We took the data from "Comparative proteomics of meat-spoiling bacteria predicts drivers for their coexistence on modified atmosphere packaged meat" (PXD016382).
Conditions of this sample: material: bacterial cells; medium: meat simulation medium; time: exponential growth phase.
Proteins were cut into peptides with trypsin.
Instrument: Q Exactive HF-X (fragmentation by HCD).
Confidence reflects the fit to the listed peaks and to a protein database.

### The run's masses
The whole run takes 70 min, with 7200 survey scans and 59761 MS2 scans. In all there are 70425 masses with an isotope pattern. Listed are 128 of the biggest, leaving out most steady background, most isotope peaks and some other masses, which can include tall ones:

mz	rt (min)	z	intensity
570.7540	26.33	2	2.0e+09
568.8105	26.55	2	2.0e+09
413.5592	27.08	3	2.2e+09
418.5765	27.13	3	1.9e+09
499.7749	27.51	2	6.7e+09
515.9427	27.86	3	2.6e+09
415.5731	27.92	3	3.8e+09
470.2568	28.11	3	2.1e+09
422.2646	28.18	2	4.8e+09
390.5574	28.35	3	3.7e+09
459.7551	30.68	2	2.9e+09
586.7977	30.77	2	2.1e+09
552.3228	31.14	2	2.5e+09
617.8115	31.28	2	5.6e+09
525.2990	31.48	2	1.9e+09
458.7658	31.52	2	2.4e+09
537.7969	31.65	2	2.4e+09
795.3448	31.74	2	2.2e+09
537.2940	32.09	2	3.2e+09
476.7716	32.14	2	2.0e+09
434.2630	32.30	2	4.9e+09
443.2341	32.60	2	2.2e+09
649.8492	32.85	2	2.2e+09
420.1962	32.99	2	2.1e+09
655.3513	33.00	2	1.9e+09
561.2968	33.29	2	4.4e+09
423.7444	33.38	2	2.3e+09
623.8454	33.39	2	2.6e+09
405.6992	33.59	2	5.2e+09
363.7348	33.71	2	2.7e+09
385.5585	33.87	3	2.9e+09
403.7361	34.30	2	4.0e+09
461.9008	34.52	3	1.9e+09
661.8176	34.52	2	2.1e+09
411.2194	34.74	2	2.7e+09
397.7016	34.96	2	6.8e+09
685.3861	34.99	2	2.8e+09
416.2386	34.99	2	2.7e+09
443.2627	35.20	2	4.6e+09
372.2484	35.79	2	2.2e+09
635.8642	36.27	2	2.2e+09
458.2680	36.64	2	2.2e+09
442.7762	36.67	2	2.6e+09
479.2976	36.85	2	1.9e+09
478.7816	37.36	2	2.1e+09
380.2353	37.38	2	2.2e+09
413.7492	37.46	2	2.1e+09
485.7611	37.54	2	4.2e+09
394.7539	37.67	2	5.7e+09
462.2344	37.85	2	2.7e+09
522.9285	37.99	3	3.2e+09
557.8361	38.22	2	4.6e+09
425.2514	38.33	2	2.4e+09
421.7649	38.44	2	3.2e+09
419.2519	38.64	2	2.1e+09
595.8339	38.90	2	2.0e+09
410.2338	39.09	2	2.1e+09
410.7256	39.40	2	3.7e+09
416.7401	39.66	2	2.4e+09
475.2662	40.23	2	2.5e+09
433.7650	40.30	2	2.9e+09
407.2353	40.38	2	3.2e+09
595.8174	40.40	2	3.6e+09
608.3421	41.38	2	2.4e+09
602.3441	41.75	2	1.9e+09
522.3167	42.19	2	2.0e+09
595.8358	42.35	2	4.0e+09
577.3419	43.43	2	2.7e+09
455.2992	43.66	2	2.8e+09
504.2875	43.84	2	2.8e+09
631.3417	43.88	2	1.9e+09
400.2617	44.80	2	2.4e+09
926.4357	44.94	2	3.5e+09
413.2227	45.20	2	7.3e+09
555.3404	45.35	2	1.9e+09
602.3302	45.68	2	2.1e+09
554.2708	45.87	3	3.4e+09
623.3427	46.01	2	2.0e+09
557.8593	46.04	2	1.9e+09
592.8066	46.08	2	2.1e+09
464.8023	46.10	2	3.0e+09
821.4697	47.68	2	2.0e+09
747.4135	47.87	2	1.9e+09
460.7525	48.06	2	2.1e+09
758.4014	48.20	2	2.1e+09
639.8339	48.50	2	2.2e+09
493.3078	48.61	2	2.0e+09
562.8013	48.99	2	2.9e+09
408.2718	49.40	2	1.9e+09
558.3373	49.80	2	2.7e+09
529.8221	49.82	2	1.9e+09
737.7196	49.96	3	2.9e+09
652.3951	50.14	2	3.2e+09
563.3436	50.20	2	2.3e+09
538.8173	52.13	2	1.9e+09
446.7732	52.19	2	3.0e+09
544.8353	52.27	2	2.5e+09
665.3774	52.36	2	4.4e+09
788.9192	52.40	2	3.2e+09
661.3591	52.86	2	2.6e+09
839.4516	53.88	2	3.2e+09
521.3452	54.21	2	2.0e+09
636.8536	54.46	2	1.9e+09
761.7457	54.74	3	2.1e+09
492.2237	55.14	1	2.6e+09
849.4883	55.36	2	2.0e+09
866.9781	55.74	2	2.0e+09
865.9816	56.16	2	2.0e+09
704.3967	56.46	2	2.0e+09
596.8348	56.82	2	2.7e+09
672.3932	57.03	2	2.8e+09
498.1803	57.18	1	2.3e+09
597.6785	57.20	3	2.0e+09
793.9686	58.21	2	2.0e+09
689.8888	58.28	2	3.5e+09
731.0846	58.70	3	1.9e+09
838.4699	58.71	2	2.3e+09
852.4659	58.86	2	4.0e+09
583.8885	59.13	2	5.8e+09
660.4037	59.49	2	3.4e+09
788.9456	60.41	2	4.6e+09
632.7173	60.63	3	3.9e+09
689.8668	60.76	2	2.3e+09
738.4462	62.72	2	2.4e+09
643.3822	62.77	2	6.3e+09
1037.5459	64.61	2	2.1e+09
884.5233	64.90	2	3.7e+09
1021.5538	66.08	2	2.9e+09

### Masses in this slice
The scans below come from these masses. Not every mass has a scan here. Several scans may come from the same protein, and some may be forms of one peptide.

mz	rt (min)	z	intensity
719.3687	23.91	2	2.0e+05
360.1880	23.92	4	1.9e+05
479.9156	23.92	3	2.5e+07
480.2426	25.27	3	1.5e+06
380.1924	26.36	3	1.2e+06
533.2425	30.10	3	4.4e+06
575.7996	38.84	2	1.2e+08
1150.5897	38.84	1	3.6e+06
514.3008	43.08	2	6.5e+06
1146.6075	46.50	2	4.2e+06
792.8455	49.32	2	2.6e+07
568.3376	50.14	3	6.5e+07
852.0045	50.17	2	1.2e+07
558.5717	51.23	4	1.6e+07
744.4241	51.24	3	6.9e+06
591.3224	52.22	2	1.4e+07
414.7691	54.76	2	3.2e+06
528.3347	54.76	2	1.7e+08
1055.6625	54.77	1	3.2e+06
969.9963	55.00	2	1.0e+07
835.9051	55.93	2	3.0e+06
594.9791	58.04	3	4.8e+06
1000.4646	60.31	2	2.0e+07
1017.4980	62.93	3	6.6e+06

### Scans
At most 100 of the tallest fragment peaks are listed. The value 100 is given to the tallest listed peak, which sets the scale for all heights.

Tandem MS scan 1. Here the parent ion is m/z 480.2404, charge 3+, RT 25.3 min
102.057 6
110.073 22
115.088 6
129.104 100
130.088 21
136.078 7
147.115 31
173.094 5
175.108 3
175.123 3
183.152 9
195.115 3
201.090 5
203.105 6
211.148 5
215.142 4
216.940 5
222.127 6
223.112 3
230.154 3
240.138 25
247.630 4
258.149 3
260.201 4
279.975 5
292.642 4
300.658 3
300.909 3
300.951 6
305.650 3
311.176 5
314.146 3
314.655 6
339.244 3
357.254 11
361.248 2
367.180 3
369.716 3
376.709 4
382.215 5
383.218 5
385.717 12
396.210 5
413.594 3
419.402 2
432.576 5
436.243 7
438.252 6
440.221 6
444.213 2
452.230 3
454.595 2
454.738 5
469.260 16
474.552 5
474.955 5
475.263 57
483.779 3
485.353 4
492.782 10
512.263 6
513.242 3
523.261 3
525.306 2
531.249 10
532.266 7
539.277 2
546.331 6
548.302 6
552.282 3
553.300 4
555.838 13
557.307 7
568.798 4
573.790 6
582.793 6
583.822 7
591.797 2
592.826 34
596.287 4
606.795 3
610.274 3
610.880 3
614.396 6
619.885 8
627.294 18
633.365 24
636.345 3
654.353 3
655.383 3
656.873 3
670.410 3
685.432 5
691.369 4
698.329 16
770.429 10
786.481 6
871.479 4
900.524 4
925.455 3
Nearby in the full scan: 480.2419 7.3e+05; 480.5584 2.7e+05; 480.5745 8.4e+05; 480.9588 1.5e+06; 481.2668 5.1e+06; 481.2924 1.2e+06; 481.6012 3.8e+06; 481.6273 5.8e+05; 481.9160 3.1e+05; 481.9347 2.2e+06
Labelled peaks: 175.123 y1 +R, 383.218 y3 +HA, 512.263 y4 +E, 627.294 y5 +N[Deamidated], 314.146 y5++, 698.329 y6 +A, 454.738 y8++ +PL, 531.249 b5, 314.655 b6++ +P, 247.630 y4-H2O++, 610.274 y5-NH3, 513.242 b5-H2O, 305.650 b6-H2O++, 102.057 Imm-E, 110.073 Imm-H
Peptide call: DGKETPLAN[Deamidated]EHAR (65%)
From: Peptide ABC transporter substrate-binding protein (CNY62_04075, A0A1D2L0Z2), if the peptide is right

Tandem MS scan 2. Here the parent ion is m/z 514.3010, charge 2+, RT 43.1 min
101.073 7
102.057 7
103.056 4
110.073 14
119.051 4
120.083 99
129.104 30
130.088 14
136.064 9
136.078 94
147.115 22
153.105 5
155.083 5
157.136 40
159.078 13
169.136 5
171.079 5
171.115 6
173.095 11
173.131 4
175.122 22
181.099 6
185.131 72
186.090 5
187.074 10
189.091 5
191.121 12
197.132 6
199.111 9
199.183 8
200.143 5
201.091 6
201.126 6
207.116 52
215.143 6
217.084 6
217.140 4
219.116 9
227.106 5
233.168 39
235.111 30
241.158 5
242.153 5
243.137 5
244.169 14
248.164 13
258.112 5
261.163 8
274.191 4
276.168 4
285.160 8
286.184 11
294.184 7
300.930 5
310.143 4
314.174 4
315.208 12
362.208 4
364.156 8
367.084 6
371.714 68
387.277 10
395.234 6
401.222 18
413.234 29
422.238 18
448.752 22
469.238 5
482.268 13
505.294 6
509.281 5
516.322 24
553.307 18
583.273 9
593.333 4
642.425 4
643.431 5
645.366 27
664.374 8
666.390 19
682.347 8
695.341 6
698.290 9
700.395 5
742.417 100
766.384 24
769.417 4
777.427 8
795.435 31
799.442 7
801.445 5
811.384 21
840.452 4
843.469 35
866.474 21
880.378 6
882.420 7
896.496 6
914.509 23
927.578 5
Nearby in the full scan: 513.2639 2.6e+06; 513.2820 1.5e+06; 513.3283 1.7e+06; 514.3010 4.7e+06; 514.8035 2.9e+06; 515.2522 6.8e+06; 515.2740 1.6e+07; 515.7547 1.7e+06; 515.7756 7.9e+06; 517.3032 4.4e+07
Labelled peaks: 175.122 y1 +R, 274.191 y2 +V, 387.277 y3 +L, 516.322 y4 +E, 645.366 y5 +E, 742.417 y6 +P, 371.714 y6++, 843.469 y7 +T, 422.238 y7++, 914.509 y8 +A, 185.131 b2 +IA, 286.184 b3 +T, 413.234 y7-H2O++, 896.496 y8-H2O, 448.752 y8-H2O++, 157.136 a2, 505.294 prec-H2O++, 469.238 internal PEEL, 102.057 Imm-E
Peptide call: IATPEELVR (99%)
From: DUF1722 domain-containing protein (CNY62_05120, A0A1D2LNU4)

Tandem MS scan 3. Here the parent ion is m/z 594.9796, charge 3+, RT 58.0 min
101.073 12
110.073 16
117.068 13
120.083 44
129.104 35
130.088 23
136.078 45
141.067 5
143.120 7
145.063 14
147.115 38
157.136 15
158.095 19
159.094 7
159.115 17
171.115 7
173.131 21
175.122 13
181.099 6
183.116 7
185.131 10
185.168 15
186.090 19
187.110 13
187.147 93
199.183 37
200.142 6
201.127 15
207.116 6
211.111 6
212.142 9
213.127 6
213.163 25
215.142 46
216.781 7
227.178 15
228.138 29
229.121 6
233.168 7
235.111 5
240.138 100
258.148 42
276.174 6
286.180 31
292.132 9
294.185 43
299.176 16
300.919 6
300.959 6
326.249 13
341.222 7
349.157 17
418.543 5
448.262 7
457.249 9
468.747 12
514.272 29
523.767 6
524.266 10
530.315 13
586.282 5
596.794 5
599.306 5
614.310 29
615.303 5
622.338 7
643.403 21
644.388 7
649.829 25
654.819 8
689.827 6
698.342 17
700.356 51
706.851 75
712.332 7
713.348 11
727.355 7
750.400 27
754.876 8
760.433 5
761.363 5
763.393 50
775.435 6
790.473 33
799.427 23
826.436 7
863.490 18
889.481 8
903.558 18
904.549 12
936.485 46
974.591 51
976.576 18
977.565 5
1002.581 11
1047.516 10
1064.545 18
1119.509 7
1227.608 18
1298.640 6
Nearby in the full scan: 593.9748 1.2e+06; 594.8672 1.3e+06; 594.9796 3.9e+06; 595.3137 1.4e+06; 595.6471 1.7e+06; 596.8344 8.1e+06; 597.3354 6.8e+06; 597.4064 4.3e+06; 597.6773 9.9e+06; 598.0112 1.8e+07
Labelled peaks: 147.115 y1 +K, 294.185 y2 +F, 457.249 y3 +Y, 514.272 y4 +G, 700.356 y5 +W, 799.427 y6 +V, 936.485 y7 +H, 468.747 y7++, 1064.545 y8 +Q, 1227.608 y9 +Y, 614.310 y9++, 1298.640 y10 +A, 649.829 y10++, 706.851 y11++ +N, 763.393 y12++ +L, 145.063 b2 +GS, 258.148 b3 +L, 129.104 y1-H2O, 130.088 y1-NH3, 276.174 y2-H2O, 1047.516 y8-NH3, 524.266 y8-NH3++, 698.342 y11-NH3++, 754.876 y12-NH3++, 240.138 b3-H2O, 117.068 a2, 158.095 internal NA-CO, 173.131 internal SL-CO, 183.116 internal SL-H2O, 186.090 internal NA, 199.183 internal LL-CO, 200.142 internal LN-CO, 201.127 internal SL, 207.116 internal AY-CO, 227.178 internal LL, 228.138 internal LN, 235.111 internal AY, 292.132 internal YQ, 299.176 internal LNA, 341.222 internal LLN, 349.157 internal NAY, 101.073 Imm-Q, 110.073 Imm-H, 120.083 Imm-F, 136.078 Imm-Y, 159.094 Imm-W
Peptide call: GSLLNAYQHVWGYFK (99%)
From: DUF1722 domain-containing protein (CNY62_05120, A0A1D2LNU4)

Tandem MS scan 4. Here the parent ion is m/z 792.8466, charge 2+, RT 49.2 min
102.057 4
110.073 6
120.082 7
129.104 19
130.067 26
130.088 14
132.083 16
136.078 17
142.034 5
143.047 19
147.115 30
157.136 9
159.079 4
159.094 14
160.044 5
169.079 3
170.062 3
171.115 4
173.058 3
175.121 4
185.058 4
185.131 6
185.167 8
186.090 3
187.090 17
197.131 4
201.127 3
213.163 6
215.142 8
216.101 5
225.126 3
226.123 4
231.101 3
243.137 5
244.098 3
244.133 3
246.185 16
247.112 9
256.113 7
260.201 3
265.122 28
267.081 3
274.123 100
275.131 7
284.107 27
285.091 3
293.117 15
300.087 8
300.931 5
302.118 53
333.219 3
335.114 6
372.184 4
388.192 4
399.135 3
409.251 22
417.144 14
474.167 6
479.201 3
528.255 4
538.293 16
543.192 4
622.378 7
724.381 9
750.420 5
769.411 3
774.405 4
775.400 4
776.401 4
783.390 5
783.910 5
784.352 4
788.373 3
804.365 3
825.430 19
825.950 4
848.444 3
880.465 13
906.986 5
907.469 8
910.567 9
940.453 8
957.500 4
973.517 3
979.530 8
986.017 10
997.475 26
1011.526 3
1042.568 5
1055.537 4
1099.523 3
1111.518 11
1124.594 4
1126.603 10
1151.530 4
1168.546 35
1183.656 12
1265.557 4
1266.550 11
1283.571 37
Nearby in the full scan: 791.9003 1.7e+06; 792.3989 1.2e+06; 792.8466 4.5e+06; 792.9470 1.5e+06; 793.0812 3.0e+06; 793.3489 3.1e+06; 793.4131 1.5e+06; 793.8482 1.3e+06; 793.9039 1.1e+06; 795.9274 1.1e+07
Labelled peaks: 147.115 y1 +K, 246.185 y2 +V, 409.251 y3 +Y, 538.293 y4 +E, 724.381 y5 +W, 825.430 y6 +T, 940.453 y7 +D, 997.475 y8 +G, 1111.518 y9 +N, 1168.546 y10 +G, 1283.571 y11 +D, 302.118 b2 +DW, 417.144 b3 +D, 474.167 b4 +G, 129.104 y1-H2O, 130.088 y1-NH3, 1265.557 y11-H2O, 1266.550 y11-NH3, 284.107 b2-H2O, 399.135 b3-H2O, 274.123 a2, 173.058 internal DG, 265.122 internal EY-CO, 293.117 internal EY, 479.201 internal WEY, 102.057 Imm-E, 136.078 Imm-Y, 159.094 Imm-W
Peptide call: DWDGNGDTWEYVK (99%)
From: Peptide ABC transporter substrate-binding protein (CNY62_04075, A0A1D2L0Z2)

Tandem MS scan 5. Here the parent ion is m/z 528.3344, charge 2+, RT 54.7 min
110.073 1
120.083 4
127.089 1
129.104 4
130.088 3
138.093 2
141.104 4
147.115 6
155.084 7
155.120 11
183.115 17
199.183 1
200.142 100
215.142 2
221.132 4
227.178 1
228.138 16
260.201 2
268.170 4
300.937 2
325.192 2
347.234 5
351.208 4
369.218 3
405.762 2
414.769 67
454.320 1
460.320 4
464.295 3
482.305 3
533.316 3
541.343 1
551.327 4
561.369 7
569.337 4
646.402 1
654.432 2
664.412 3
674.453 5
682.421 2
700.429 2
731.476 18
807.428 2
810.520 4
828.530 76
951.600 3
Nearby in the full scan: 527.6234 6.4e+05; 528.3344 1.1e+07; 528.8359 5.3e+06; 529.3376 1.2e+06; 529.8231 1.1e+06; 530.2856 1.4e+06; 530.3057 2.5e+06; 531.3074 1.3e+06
Labelled peaks: 147.115 y1 +K, 260.201 y2 +L, 347.234 y3 +S, 460.320 y4 +L, 561.369 y5 +T, 674.453 y6 +L, 731.476 y7 +G, 828.530 y8 +P, 414.769 y8++, 228.138 b2 +NL, 325.192 b3 +P, 129.104 y1-H2O, 130.088 y1-NH3, 810.520 y8-H2O, 405.762 y8-H2O++, 200.142 a2, 127.089 internal PG-CO, 155.084 internal PG, 215.142 internal LT, 268.170 internal LPG, 369.218 internal PGLT, 482.305 internal PGLTL, 569.337 internal PGLTLS
Peptide call: NLPGLTLSLK (99%)
From: Peptide ABC transporter substrate-binding protein (CNY62_04075, A0A1D2L0Z2)

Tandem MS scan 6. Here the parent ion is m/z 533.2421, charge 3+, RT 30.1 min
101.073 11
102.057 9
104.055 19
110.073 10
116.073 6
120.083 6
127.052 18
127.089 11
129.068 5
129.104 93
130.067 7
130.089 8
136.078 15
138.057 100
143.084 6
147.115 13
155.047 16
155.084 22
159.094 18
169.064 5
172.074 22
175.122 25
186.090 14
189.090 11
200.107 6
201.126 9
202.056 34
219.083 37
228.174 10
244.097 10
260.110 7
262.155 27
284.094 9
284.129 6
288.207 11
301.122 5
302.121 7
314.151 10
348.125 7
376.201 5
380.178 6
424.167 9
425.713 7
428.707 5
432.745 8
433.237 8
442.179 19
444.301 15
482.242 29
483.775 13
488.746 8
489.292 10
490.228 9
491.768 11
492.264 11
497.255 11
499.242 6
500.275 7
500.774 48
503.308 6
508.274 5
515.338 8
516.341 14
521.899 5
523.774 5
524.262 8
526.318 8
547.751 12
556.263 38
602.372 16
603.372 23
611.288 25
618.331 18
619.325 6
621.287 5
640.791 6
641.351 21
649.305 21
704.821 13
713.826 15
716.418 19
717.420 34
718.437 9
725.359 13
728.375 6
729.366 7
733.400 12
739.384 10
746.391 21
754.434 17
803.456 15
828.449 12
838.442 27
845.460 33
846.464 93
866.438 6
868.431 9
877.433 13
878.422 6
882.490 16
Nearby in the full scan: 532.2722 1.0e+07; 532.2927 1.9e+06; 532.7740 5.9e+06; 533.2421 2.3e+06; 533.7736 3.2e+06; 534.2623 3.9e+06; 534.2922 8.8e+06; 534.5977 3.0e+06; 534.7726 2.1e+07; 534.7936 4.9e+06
Labelled peaks: 175.122 y1 +R, 482.242 y4 +GSY, 611.288 y5 +E, 739.384 y6 +K, 868.431 y7 +E, 499.242 y8++ +E, 556.263 y9++ +N, 649.305 y10++ +W, 713.826 y11++ +E, 172.074 b2 +GN, 301.122 b3 +E, 425.713 y7-H2O++, 547.751 y9-NH3++, 640.791 y10-NH3++, 704.821 y11-H2O++, 155.047 b2-NH3, 284.094 b3-NH3, 102.057 Imm-E, 136.078 Imm-Y, 159.094 Imm-W
Peptide call: GNEWNEEKEGSYR (99%)
From: DUF1722 domain-containing protein (CNY62_05120, A0A1D2LNU4)
Looks chimeric with: AM[Oxidation]ENSAGVLR, 2+, precursor 532.27. Ions: 219.083 b2, 288.207 y2, 348.125 b3, 444.301 y4, 515.338 y5, 602.372 y6, 716.418 y7, 845.460 y8

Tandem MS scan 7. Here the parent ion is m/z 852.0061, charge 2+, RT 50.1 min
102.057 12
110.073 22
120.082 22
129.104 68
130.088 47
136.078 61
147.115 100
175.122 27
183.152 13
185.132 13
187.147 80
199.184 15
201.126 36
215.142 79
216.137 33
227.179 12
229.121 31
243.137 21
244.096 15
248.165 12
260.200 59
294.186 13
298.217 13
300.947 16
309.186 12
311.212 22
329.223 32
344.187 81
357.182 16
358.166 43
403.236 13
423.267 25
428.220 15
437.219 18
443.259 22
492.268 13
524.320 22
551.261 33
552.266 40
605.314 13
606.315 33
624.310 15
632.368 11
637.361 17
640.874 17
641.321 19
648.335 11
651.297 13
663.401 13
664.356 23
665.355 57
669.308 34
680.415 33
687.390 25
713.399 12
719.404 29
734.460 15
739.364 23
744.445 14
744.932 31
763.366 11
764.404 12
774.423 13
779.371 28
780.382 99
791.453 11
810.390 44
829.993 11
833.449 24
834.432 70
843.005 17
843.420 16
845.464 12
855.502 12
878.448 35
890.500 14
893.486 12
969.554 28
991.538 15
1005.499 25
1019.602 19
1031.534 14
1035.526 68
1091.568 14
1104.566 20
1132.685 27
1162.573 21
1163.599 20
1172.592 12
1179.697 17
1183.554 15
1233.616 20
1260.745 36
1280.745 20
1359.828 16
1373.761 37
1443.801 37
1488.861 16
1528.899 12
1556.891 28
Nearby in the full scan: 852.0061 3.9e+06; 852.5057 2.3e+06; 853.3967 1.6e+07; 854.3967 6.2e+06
Labelled peaks: 147.115 y1 +K, 260.200 y2 +I, 423.267 y3 +Y, 524.320 y4 +T, 734.460 y6 +PI, 1019.602 y8 +ER, 1132.685 y9 +L, 1260.745 y10 +Q, 1359.828 y11 +V, 680.415 y11++, 1488.861 y12 +E, 744.932 y12++, 215.142 b2 +TL, 344.187 b3 +E, 443.259 b4 +V, 969.554 b8, 1179.697 b10 +PI, 1280.745 b11 +T, 640.874 b11++, 1443.801 b12 +Y, 1556.891 b13 +I, 129.104 y1-H2O, 130.088 y1-NH3, 632.368 b11-NH3++, 713.399 b12-H2O++, 187.147 a2, 1528.899 a13, 843.005 prec-H2O++, 357.182 internal EVQ, 102.057 Imm-E, 136.078 Imm-Y
Peptide call: TLEVQLERPITYIK (99%)
From: Peptide ABC transporter substrate-binding protein (CNY62_04075, A0A1D2L0Z2)
Looks chimeric with: DIEIEVDGGINETTAK, 2+, precursor 852.43. Ions: 229.121 b2, 358.166 b3, 833.449 y8, 1005.499 y10, 1104.566 y11, 1233.616 y12

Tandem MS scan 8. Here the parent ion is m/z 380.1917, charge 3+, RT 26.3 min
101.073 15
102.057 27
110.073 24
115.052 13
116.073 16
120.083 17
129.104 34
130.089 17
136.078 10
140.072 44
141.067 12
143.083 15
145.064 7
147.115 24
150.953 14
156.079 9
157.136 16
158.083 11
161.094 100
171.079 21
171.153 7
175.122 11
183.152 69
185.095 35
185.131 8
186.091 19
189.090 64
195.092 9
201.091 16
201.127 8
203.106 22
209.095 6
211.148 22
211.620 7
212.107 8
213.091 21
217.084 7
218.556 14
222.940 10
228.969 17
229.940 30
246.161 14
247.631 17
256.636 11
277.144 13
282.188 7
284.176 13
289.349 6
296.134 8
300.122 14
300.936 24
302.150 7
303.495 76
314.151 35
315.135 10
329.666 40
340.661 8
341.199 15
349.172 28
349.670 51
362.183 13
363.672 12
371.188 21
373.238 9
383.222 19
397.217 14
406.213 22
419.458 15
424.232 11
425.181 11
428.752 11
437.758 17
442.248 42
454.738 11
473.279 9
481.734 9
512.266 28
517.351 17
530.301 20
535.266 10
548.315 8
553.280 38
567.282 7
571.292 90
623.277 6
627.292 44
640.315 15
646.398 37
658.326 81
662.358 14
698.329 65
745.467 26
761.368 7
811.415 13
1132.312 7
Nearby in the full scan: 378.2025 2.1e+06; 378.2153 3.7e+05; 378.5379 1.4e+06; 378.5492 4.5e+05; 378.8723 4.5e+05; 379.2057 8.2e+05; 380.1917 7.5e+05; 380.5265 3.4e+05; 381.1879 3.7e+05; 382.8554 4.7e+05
Labelled peaks: 175.122 y1 +R, 246.161 y2 +A, 383.222 y3 +H, 512.266 y4 +E, 256.636 y4++, 627.292 y5 +N[Deamidated], 314.151 y5++, 698.329 y6 +A, 349.670 y6++, 811.415 y7 +L, 406.213 y7++, 454.738 y8++ +P, 303.495 y8+++, 247.631 y4-H2O++, 340.661 y6-H2O++, 213.091 b2-H2O, 102.057 a1, 203.106 a2, 282.188 internal PLA, 397.217 internal PLAN[Deamidated], 110.073 Imm-H
Peptide call: ETPLAN[Deamidated]EHAR (99%)
From: Peptide ABC transporter substrate-binding protein (CNY62_04075, A0A1D2L0Z2)

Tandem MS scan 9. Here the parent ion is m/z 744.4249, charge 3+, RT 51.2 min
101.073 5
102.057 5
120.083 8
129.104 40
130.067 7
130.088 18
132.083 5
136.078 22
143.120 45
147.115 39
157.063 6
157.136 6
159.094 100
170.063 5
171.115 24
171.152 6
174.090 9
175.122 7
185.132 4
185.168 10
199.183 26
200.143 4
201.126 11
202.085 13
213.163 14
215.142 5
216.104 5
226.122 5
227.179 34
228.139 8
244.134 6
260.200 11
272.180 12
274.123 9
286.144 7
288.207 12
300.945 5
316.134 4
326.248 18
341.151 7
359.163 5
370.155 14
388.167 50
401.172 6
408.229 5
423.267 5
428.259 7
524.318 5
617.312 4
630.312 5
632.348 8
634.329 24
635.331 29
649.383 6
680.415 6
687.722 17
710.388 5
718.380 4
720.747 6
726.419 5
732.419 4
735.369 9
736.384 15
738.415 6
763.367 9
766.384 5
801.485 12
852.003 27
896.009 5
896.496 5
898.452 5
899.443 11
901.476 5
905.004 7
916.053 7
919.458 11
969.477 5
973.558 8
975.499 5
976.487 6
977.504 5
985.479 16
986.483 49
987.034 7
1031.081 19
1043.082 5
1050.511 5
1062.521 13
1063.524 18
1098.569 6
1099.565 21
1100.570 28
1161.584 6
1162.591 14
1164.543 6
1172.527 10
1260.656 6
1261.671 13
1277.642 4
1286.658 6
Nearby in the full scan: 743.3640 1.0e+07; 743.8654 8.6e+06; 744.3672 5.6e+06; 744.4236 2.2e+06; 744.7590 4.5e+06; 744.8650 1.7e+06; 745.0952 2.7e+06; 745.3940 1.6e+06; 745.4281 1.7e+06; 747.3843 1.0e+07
Compared with scan 7, the neutral mass is about 528.26 Da heavier. The peaks in common include scan 7's y1, y2, y3, y4 and y11++. Moved by the same mass, divided by the ion's charge: scan 7's b11++ to 905.004 (b16++ here).
Labelled peaks: 147.115 y1 +K, 260.200 y2 +I, 423.267 y3 +Y, 524.318 y4 +T, 680.415 y11++, 801.485 y13++ +LE, 852.003 y14++ +T, 916.053 y15++ +K, 973.558 y16++ +D, 649.383 y16+++, 1031.081 y17++ +D, 687.722 y17+++, 720.747 y18+++ +V, 171.115 b2 +AV, 286.144 b3 +D, 401.172 b4 +D, 905.004 b16++, 1043.082 b18++ +YI, 129.104 y1-H2O, 130.088 y1-NH3, 896.496 b16-NH3++, 143.120 a2, 738.415 prec-H2O+++, 359.163 internal DDK, 101.073 Imm-Q, 102.057 Imm-E, 136.078 Imm-Y
Peptide call: AVDDKTLEVQLERPITYIK (99%)
From: Peptide ABC transporter substrate-binding protein (CNY62_04075, A0A1D2L0Z2)
Looks chimeric with: IVINMGVGDATSNAK, 2+, precursor 745.40. Ions: 213.163 b2, 326.248 b3, 763.367 y8, 919.458 y10, 1050.511 y11, 1164.543 y12, 1277.642 y13

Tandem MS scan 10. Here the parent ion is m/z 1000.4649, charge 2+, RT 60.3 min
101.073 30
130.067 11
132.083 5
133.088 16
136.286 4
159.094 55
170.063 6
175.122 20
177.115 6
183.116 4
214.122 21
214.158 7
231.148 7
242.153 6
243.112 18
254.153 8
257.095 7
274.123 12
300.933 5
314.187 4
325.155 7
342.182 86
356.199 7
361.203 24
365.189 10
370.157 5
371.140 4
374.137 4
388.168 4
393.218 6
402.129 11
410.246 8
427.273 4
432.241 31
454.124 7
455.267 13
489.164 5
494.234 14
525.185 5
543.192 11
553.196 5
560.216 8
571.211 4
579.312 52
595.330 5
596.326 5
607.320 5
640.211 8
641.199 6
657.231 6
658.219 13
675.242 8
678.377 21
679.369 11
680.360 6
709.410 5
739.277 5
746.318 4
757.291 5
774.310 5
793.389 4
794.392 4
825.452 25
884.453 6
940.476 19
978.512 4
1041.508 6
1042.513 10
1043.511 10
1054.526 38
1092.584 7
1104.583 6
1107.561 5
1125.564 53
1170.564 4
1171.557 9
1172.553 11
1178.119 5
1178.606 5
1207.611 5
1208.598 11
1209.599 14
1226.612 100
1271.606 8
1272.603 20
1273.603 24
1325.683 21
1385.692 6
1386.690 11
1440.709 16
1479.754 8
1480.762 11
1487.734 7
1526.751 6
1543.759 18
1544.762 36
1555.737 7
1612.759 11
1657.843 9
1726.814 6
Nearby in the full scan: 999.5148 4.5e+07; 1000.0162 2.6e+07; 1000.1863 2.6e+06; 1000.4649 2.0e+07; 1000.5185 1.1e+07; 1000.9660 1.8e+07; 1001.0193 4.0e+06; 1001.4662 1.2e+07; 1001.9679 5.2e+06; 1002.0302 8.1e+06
Labelled peaks: 175.122 y1 +R, 361.203 y2 +W, 432.241 y3 +A, 579.312 y4 +F, 678.377 y5 +V, 825.452 y6 +F, 940.476 y7 +D, 1054.526 y8 +N, 1125.564 y9 +A, 1226.612 y10 +T, 1325.683 y11 +V, 1440.709 y12 +D, 1555.737 y13 +D, 1612.759 y14 +G, 1726.814 y15 +N, 274.123 b2 +WS, 388.168 b3 +N, 560.216 b5 +GD, 675.242 b6 +D, 774.310 b7 +V, 1107.561 y9-H2O, 1208.598 y10-H2O, 370.157 b3-H2O, 371.140 b3-NH3, 543.192 b5-NH3, 657.231 b6-H2O, 658.219 b6-NH3, 757.291 b7-NH3, 746.318 a7, 374.137 internal SNGD, 402.129 internal NGDD, 159.094 Imm-W, 1209.599 y10-H2O isotope
Peptide call: WSNGDDVTANDFVFAWR (99%)
From: Peptide ABC transporter substrate-binding protein (CNY62_04075, A0A1D2L0Z2)
Looks chimeric with: VNQIGTLTETFDAIEM[Oxidation]AK, 2+, precursor 999.01. Ions: 214.122 b2, 342.182 b3, 365.189 y3, 455.267 b4, 494.234 y4, 607.320 y5, 793.389 y7, 1041.508 y9, 1271.606 y11

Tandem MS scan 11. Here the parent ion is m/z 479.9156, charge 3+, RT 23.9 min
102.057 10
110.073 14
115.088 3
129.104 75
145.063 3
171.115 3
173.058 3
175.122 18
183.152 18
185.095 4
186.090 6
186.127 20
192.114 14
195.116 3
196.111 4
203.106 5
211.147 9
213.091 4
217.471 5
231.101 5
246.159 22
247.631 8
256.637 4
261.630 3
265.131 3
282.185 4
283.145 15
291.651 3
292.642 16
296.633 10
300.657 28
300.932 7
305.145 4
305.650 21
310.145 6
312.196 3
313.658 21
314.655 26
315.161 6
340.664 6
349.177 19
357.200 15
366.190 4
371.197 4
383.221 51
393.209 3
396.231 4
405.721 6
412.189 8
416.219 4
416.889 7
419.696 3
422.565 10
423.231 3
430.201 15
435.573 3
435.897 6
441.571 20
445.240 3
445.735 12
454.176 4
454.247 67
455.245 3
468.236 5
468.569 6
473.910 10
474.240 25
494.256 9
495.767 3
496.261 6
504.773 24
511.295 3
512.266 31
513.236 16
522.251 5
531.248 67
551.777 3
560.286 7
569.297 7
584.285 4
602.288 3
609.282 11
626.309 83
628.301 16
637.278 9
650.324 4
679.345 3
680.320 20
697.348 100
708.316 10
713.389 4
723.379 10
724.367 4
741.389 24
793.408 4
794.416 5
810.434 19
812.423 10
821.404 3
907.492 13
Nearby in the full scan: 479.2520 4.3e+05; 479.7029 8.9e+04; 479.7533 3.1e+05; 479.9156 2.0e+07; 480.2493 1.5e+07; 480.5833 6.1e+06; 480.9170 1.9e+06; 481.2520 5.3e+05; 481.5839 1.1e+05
Against scan 8, the neutral mass is about 299.17 Da heavier. Shared peaks include that scan's y1, y2, y3, y4 and y4++.
Labelled peaks: 175.122 y1 +R, 246.159 y2 +A, 383.221 y3 +H, 192.114 y3++, 512.266 y4 +E, 256.637 y4++, 626.309 y5 +N, 313.658 y5++, 697.348 y6 +A, 349.177 y6++, 810.434 y7 +L, 405.721 y7++, 907.492 y8 +P, 454.247 y8++, 504.773 y9++ +T, 569.297 y10++ +E, 422.565 y11+++ +K, 441.571 y12+++ +G, 173.058 b2 +DG, 430.201 b4 +KE, 531.248 b5 +T, 628.301 b6 +P, 314.655 b6++, 741.389 b7 +L, 371.197 b7++, 812.423 b8 +A, 366.190 y3-NH3, 494.256 y4-H2O, 247.631 y4-H2O++, 609.282 y5-NH3, 305.145 y5-NH3++, 680.320 y6-NH3, 340.664 y6-NH3++, 793.408 y7-NH3, 445.240 y8-H2O++, 445.735 y8-NH3++, 495.767 y9-H2O++, 496.261 y9-NH3++, 560.286 y10-H2O++, 283.145 b3-H2O, 412.189 b4-H2O, 513.236 b5-H2O, 305.650 b6-H2O++, 723.379 b7-H2O, 724.367 b7-NH3, 794.416 b8-H2O, 145.063 a2, 713.389 a7, 473.910 prec-H2O+++, 474.240 prec-NH3+++, 183.152 internal PL-CO, 186.090 internal AN, 186.127 internal GK, 203.106 internal ET-CO, 211.147 internal PL, 213.091 internal ET-H2O, 231.101 internal ET, 282.185 internal PLA, 312.196 internal TPL, 396.231 internal PLAN, 416.219 internal GKET, 102.057 Imm-E, 110.073 Imm-H
Peptide call: DGKETPLANEHAR (99%)
From: Peptide ABC transporter substrate-binding protein (CNY62_04075, A0A1D2L0Z2)

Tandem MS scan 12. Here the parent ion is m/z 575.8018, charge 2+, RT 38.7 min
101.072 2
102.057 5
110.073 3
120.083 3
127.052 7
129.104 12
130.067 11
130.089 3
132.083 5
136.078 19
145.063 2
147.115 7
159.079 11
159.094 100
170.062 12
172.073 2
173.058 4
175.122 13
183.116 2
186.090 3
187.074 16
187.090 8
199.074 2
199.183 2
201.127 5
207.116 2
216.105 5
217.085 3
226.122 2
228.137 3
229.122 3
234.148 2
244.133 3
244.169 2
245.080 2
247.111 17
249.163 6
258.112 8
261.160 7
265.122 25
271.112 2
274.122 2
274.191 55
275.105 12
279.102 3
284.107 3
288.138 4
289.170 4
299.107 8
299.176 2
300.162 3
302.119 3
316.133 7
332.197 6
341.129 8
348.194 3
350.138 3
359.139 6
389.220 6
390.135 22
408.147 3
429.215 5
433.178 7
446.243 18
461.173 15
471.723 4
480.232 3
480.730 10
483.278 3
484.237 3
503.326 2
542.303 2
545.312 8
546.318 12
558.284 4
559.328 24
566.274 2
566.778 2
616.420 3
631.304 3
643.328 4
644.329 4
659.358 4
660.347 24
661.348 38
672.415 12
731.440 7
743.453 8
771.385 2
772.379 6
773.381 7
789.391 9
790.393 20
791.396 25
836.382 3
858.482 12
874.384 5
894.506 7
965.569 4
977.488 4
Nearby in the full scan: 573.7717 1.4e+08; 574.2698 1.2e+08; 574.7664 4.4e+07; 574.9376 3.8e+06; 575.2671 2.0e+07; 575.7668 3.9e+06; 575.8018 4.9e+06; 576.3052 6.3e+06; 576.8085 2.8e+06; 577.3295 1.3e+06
Labelled peaks: 147.115 y1 +K, 261.160 y2 +N, 332.197 y3 +A, 446.243 y4 +N, 559.328 y5 +I, 672.415 y6 +L, 743.453 y7 +A, 858.482 y8 +D, 408.147 b3 +EYD, 129.104 y1-H2O, 130.089 y1-NH3, 244.133 y2-NH3, 429.215 y4-NH3, 542.303 y5-NH3, 275.105 b2-H2O, 390.135 b3-H2O, 461.173 b4-H2O, 102.057 a1, 265.122 a2, 299.176 internal INA, 300.162 internal DAL, 350.138 internal YDA, 136.078 Imm-Y
Peptide call: EYDALINANK (99%)
From: Peptide ABC transporter substrate-binding protein (CNY62_04075, A0A1D2L0Z2)

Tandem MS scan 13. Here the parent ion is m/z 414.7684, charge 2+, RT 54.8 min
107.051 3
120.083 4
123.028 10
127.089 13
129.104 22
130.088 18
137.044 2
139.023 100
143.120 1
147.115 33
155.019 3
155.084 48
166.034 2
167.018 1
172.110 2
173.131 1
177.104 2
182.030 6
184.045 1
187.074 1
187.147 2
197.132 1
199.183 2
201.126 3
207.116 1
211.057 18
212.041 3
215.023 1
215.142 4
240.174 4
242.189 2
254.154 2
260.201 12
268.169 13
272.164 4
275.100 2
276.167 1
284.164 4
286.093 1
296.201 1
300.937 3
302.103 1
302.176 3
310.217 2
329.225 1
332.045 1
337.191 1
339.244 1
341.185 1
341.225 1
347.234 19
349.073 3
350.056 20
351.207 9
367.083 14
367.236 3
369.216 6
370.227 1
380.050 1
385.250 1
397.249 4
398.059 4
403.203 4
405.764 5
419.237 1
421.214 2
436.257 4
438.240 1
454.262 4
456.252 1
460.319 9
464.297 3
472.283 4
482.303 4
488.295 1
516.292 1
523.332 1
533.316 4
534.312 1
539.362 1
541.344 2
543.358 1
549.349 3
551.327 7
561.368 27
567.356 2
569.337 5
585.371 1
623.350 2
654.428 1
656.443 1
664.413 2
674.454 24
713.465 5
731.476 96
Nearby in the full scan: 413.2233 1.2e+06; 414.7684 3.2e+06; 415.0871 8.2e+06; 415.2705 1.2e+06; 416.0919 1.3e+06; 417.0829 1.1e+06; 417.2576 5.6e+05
Against scan 5, the neutral mass is about 227.13 Da lighter. The two peak together, so the shorter may have broken off the longer in the ion source. Shared peaks include that scan's y1, y2, y3, y4, y5, y6 and y7.
Labelled peaks: 147.115 y1 +K, 260.201 y2 +L, 347.234 y3 +S, 460.319 y4 +L, 561.368 y5 +T, 674.454 y6 +L, 731.476 y7 +G, 155.084 b2 +PG, 268.169 b3 +L, 369.216 b4 +T, 482.303 b5 +L, 569.337 b6 +S, 129.104 y1-H2O, 130.088 y1-NH3, 242.189 y2-H2O, 329.225 y3-H2O, 543.358 y5-H2O, 656.443 y6-H2O, 713.465 y7-H2O, 351.207 b4-H2O, 464.297 b5-H2O, 551.327 b6-H2O, 664.413 b7-H2O, 127.089 a2, 240.174 a3, 341.225 a4, 541.344 a6, 405.764 prec-H2O++, 173.131 internal LS-CO, 187.147 internal LT-CO, 197.132 internal LT-H2O, 201.126 internal LS, 215.142 internal LT, 254.154 internal GLT-H2O, 272.164 internal GLT, 284.164 internal TLS-H2O, 302.176 internal TLS, 385.250 internal GLTL
Peptide call: PGLTLSLK (99%)
From: Peptide ABC transporter substrate-binding protein (CNY62_04075, A0A1D2L0Z2)

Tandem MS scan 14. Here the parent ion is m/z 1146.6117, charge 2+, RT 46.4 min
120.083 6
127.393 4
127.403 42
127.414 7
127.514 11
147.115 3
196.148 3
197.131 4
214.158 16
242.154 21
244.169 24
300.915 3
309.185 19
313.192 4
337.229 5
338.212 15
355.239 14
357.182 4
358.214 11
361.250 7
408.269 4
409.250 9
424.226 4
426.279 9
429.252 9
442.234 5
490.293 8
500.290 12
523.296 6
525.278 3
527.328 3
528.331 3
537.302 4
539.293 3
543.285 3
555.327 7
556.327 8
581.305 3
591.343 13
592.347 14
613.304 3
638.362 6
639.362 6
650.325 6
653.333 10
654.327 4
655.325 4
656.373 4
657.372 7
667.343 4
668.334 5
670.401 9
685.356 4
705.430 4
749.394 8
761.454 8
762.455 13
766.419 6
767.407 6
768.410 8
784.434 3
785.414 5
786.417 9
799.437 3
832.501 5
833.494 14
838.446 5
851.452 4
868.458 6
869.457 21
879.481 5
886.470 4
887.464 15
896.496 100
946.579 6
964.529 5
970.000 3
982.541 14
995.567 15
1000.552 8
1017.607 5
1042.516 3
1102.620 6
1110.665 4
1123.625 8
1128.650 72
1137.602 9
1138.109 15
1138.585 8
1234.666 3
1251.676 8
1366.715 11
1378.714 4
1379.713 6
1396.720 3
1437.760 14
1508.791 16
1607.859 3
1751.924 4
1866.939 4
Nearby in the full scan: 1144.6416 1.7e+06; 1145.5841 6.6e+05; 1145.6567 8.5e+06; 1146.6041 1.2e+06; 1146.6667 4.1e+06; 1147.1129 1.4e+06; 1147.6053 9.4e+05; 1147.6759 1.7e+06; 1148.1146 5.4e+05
Labelled peaks: 147.115 y1 +K, 244.169 y2 +P, 358.214 y3 +N, 429.252 y4 +A, 500.290 y5 +A, 670.401 y7 +GL, 799.437 y8 +E, 896.496 y9 +P, 995.567 y10 +V, 1123.625 y11 +Q, 1251.676 y12 +Q, 1366.715 y13 +D, 1437.760 y14 +A, 1508.791 y15 +A, 1607.859 y16 +V, 1751.924 y18 +GS, 1866.939 y19 +N[Deamidated], 242.154 b2 +QI, 355.239 b3 +L, 426.279 b4 +A, 685.356 b7 +N[Deamidated]GS, 784.434 b8 +V, 1396.720 b14, 1234.666 y12-NH3, 337.229 b3-H2O, 338.212 b3-NH3, 408.269 b4-H2O, 409.250 b4-NH3, 523.296 b5-H2O, 581.305 b6-NH3, 667.343 b7-H2O, 668.334 b7-NH3, 766.419 b8-H2O, 767.407 b8-NH3, 838.446 b9-NH3, 1378.714 b14-H2O, 1379.713 b14-NH3, 214.158 a2, 1137.602 prec-H2O++, 1138.109 prec-NH3++, 197.131 internal VP, 313.192 internal GLAA, 357.182 internal LAN[Deamidated]G, 539.293 internal PEGLAA
Peptide call: QILAN[Deamidated]GSVAADQQVPEGLAANPK (99%)
From: Peptide ABC transporter substrate-binding protein (CNY62_04075, A0A1D2L0Z2)

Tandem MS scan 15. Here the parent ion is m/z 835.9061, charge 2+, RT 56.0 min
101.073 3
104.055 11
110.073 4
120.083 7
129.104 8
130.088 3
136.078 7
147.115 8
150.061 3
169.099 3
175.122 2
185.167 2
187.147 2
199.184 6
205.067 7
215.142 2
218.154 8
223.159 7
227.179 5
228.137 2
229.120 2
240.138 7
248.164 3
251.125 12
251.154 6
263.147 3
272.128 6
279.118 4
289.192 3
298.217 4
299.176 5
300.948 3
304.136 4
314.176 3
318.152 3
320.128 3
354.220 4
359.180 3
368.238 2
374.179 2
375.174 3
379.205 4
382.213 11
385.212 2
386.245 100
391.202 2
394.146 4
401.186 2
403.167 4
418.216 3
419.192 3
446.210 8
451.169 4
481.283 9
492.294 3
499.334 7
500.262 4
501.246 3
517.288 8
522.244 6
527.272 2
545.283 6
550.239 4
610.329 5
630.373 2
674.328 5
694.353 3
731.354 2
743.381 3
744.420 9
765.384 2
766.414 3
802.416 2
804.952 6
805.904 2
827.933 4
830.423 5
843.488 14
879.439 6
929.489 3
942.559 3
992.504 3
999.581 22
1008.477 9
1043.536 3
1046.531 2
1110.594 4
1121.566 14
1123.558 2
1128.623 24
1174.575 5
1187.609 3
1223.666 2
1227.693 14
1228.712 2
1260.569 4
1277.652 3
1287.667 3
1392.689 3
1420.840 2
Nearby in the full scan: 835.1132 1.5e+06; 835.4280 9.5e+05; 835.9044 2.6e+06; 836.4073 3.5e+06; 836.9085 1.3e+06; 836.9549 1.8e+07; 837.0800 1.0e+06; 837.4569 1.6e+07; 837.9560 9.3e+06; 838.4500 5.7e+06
Labelled peaks: 147.115 y1 +K, 248.164 y2 +T, 379.205 y3 +M, 492.294 y4 +I, 694.353 y6 +SD, 765.384 y7 +A, 879.439 y8 +N, 1008.477 y9 +E, 1121.566 y10 +I, 1277.652 y12 +GV, 1392.689 y13 +D, 279.118 b2 +MF, 394.146 b3 +D, 451.169 b4 +G, 550.239 b5 +V, 129.104 y1-H2O, 130.088 y1-NH3, 251.125 a2, 522.244 a5, 104.055 Imm-M, 120.083 Imm-F
Peptide call: MFDGVIENASDIMTK (99%)
From: Peptide ABC transporter substrate-binding protein (CNY62_04075, A0A1D2L0Z2)

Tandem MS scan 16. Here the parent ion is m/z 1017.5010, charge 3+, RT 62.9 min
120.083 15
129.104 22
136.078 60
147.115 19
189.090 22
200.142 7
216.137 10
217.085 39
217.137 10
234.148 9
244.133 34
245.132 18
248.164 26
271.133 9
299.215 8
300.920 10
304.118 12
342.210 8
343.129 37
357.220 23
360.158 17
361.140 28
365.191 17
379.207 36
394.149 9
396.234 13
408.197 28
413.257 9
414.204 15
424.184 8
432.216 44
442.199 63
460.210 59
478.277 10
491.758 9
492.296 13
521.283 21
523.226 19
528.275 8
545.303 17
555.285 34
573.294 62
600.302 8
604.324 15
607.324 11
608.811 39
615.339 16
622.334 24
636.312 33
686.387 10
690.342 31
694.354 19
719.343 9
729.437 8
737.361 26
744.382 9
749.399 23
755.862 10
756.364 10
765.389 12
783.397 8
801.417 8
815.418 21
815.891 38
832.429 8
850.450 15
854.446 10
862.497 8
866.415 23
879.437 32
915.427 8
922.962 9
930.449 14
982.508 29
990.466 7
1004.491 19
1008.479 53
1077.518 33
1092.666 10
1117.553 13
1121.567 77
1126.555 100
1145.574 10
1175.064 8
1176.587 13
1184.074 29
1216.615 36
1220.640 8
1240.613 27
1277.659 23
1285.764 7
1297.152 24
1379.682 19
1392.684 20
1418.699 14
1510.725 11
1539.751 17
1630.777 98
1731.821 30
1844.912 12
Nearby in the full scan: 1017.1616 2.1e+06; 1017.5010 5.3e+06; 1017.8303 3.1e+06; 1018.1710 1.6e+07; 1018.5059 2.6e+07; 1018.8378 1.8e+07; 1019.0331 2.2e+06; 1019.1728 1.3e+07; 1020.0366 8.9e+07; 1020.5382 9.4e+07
Labelled peaks: 147.115 y1 +K, 248.164 y2 +T, 379.207 y3 +M, 607.324 y5 +DI, 694.354 y6 +S, 765.389 y7 +A, 879.437 y8 +N, 1008.479 y9 +E, 1121.567 y10 +I, 1220.640 y11 +V, 1277.659 y12 +G, 1392.684 y13 +D, 1539.751 y14 +F, 200.142 b2 +KA, 299.215 b3 +V, 413.257 b4 +N, 854.446 b9, 982.508 b10 +Q, 491.758 b10++, 1145.574 b11 +Y, 573.294 b11++, 1216.615 b12 +A, 608.811 b12++, 1379.682 b13 +Y, 690.342 b13++, 1510.725 b14 +M, 755.862 b14++, 915.427 b17++ +FDG, 129.104 y1-H2O, 990.466 y9-H2O, 396.234 b4-NH3, 492.296 b5-H2O, 600.302 b12-NH3++, 1077.518 b20-NH3++, 342.210 internal VIE, 394.149 internal MFD, 442.199 internal PDTGA, 120.083 Imm-F, 136.078 Imm-Y, 756.364 b14++ isotope
Peptide call: KAVNPDTGAQYAYMFDGVIENASDIMTK selected as M+1 (99%)
From: Peptide ABC transporter substrate-binding protein (CNY62_04075, A0A1D2L0Z2)

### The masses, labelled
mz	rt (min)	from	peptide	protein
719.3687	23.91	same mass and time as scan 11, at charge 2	DGKETPLANEHAR	Peptide ABC transporter substrate-binding protein (A0A1D2L0Z2)
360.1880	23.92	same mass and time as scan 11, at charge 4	DGKETPLANEHAR	Peptide ABC transporter substrate-binding protein (A0A1D2L0Z2)
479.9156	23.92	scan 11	DGKETPLANEHAR	Peptide ABC transporter substrate-binding protein (A0A1D2L0Z2)
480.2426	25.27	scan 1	DGKETPLAN[Deamidated]EHAR (uncertain)	Peptide ABC transporter substrate-binding protein (A0A1D2L0Z2), if the peptide is right
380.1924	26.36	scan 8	ETPLAN[Deamidated]EHAR	Peptide ABC transporter substrate-binding protein (A0A1D2L0Z2)
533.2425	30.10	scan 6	GNEWNEEKEGSYR	DUF1722 domain-containing protein (A0A1D2LNU4)
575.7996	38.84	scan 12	EYDALINANK	Peptide ABC transporter substrate-binding protein (A0A1D2L0Z2)
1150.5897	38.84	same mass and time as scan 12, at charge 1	EYDALINANK	Peptide ABC transporter substrate-binding protein (A0A1D2L0Z2)
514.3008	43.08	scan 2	IATPEELVR	DUF1722 domain-containing protein (A0A1D2LNU4)
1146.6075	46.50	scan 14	QILAN[Deamidated]GSVAADQQVPEGLAANPK	Peptide ABC transporter substrate-binding protein (A0A1D2L0Z2)
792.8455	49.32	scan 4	DWDGNGDTWEYVK	Peptide ABC transporter substrate-binding protein (A0A1D2L0Z2)
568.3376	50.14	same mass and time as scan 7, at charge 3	TLEVQLERPITYIK	Peptide ABC transporter substrate-binding protein (A0A1D2L0Z2)
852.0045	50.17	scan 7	TLEVQLERPITYIK	Peptide ABC transporter substrate-binding protein (A0A1D2L0Z2)
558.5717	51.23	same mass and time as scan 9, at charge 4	AVDDKTLEVQLERPITYIK	Peptide ABC transporter substrate-binding protein (A0A1D2L0Z2)
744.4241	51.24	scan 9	AVDDKTLEVQLERPITYIK	Peptide ABC transporter substrate-binding protein (A0A1D2L0Z2)
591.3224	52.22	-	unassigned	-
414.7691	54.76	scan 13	PGLTLSLK	Peptide ABC transporter substrate-binding protein (A0A1D2L0Z2)
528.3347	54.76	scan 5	NLPGLTLSLK	Peptide ABC transporter substrate-binding protein (A0A1D2L0Z2)
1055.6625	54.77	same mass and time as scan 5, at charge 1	NLPGLTLSLK	Peptide ABC transporter substrate-binding protein (A0A1D2L0Z2)
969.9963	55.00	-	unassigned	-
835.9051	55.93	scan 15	MFDGVIENASDIMTK	Peptide ABC transporter substrate-binding protein (A0A1D2L0Z2)
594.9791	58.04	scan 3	GSLLNAYQHVWGYFK	DUF1722 domain-containing protein (A0A1D2LNU4)
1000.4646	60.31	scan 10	WSNGDDVTANDFVFAWR	Peptide ABC transporter substrate-binding protein (A0A1D2L0Z2)
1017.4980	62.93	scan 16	KAVNPDTGAQYAYMFDGVIENASDIMTK selected as M+1	Peptide ABC transporter substrate-binding protein (A0A1D2L0Z2)

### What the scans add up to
- Scans 2, 3 and 6: 3 peptides of DUF1722 domain-containing protein (CNY62_05120, A0A1D2LNU4). These scans cover residues 35-47, 61-75 and 77-85 of its 130 residues.
- Scans 4, 5, 7, 8, 9, 10, 11, 12, 13, 14, 15 and 16: 12 peptides of Peptide ABC transporter substrate-binding protein (CNY62_04075, A0A1D2L0Z2). These scans cover residues 113-157, 168-186, 226-238, 310-322, 337-359, 423-432 and 484-493 of its 557 residues. Scan 1 may belong here too.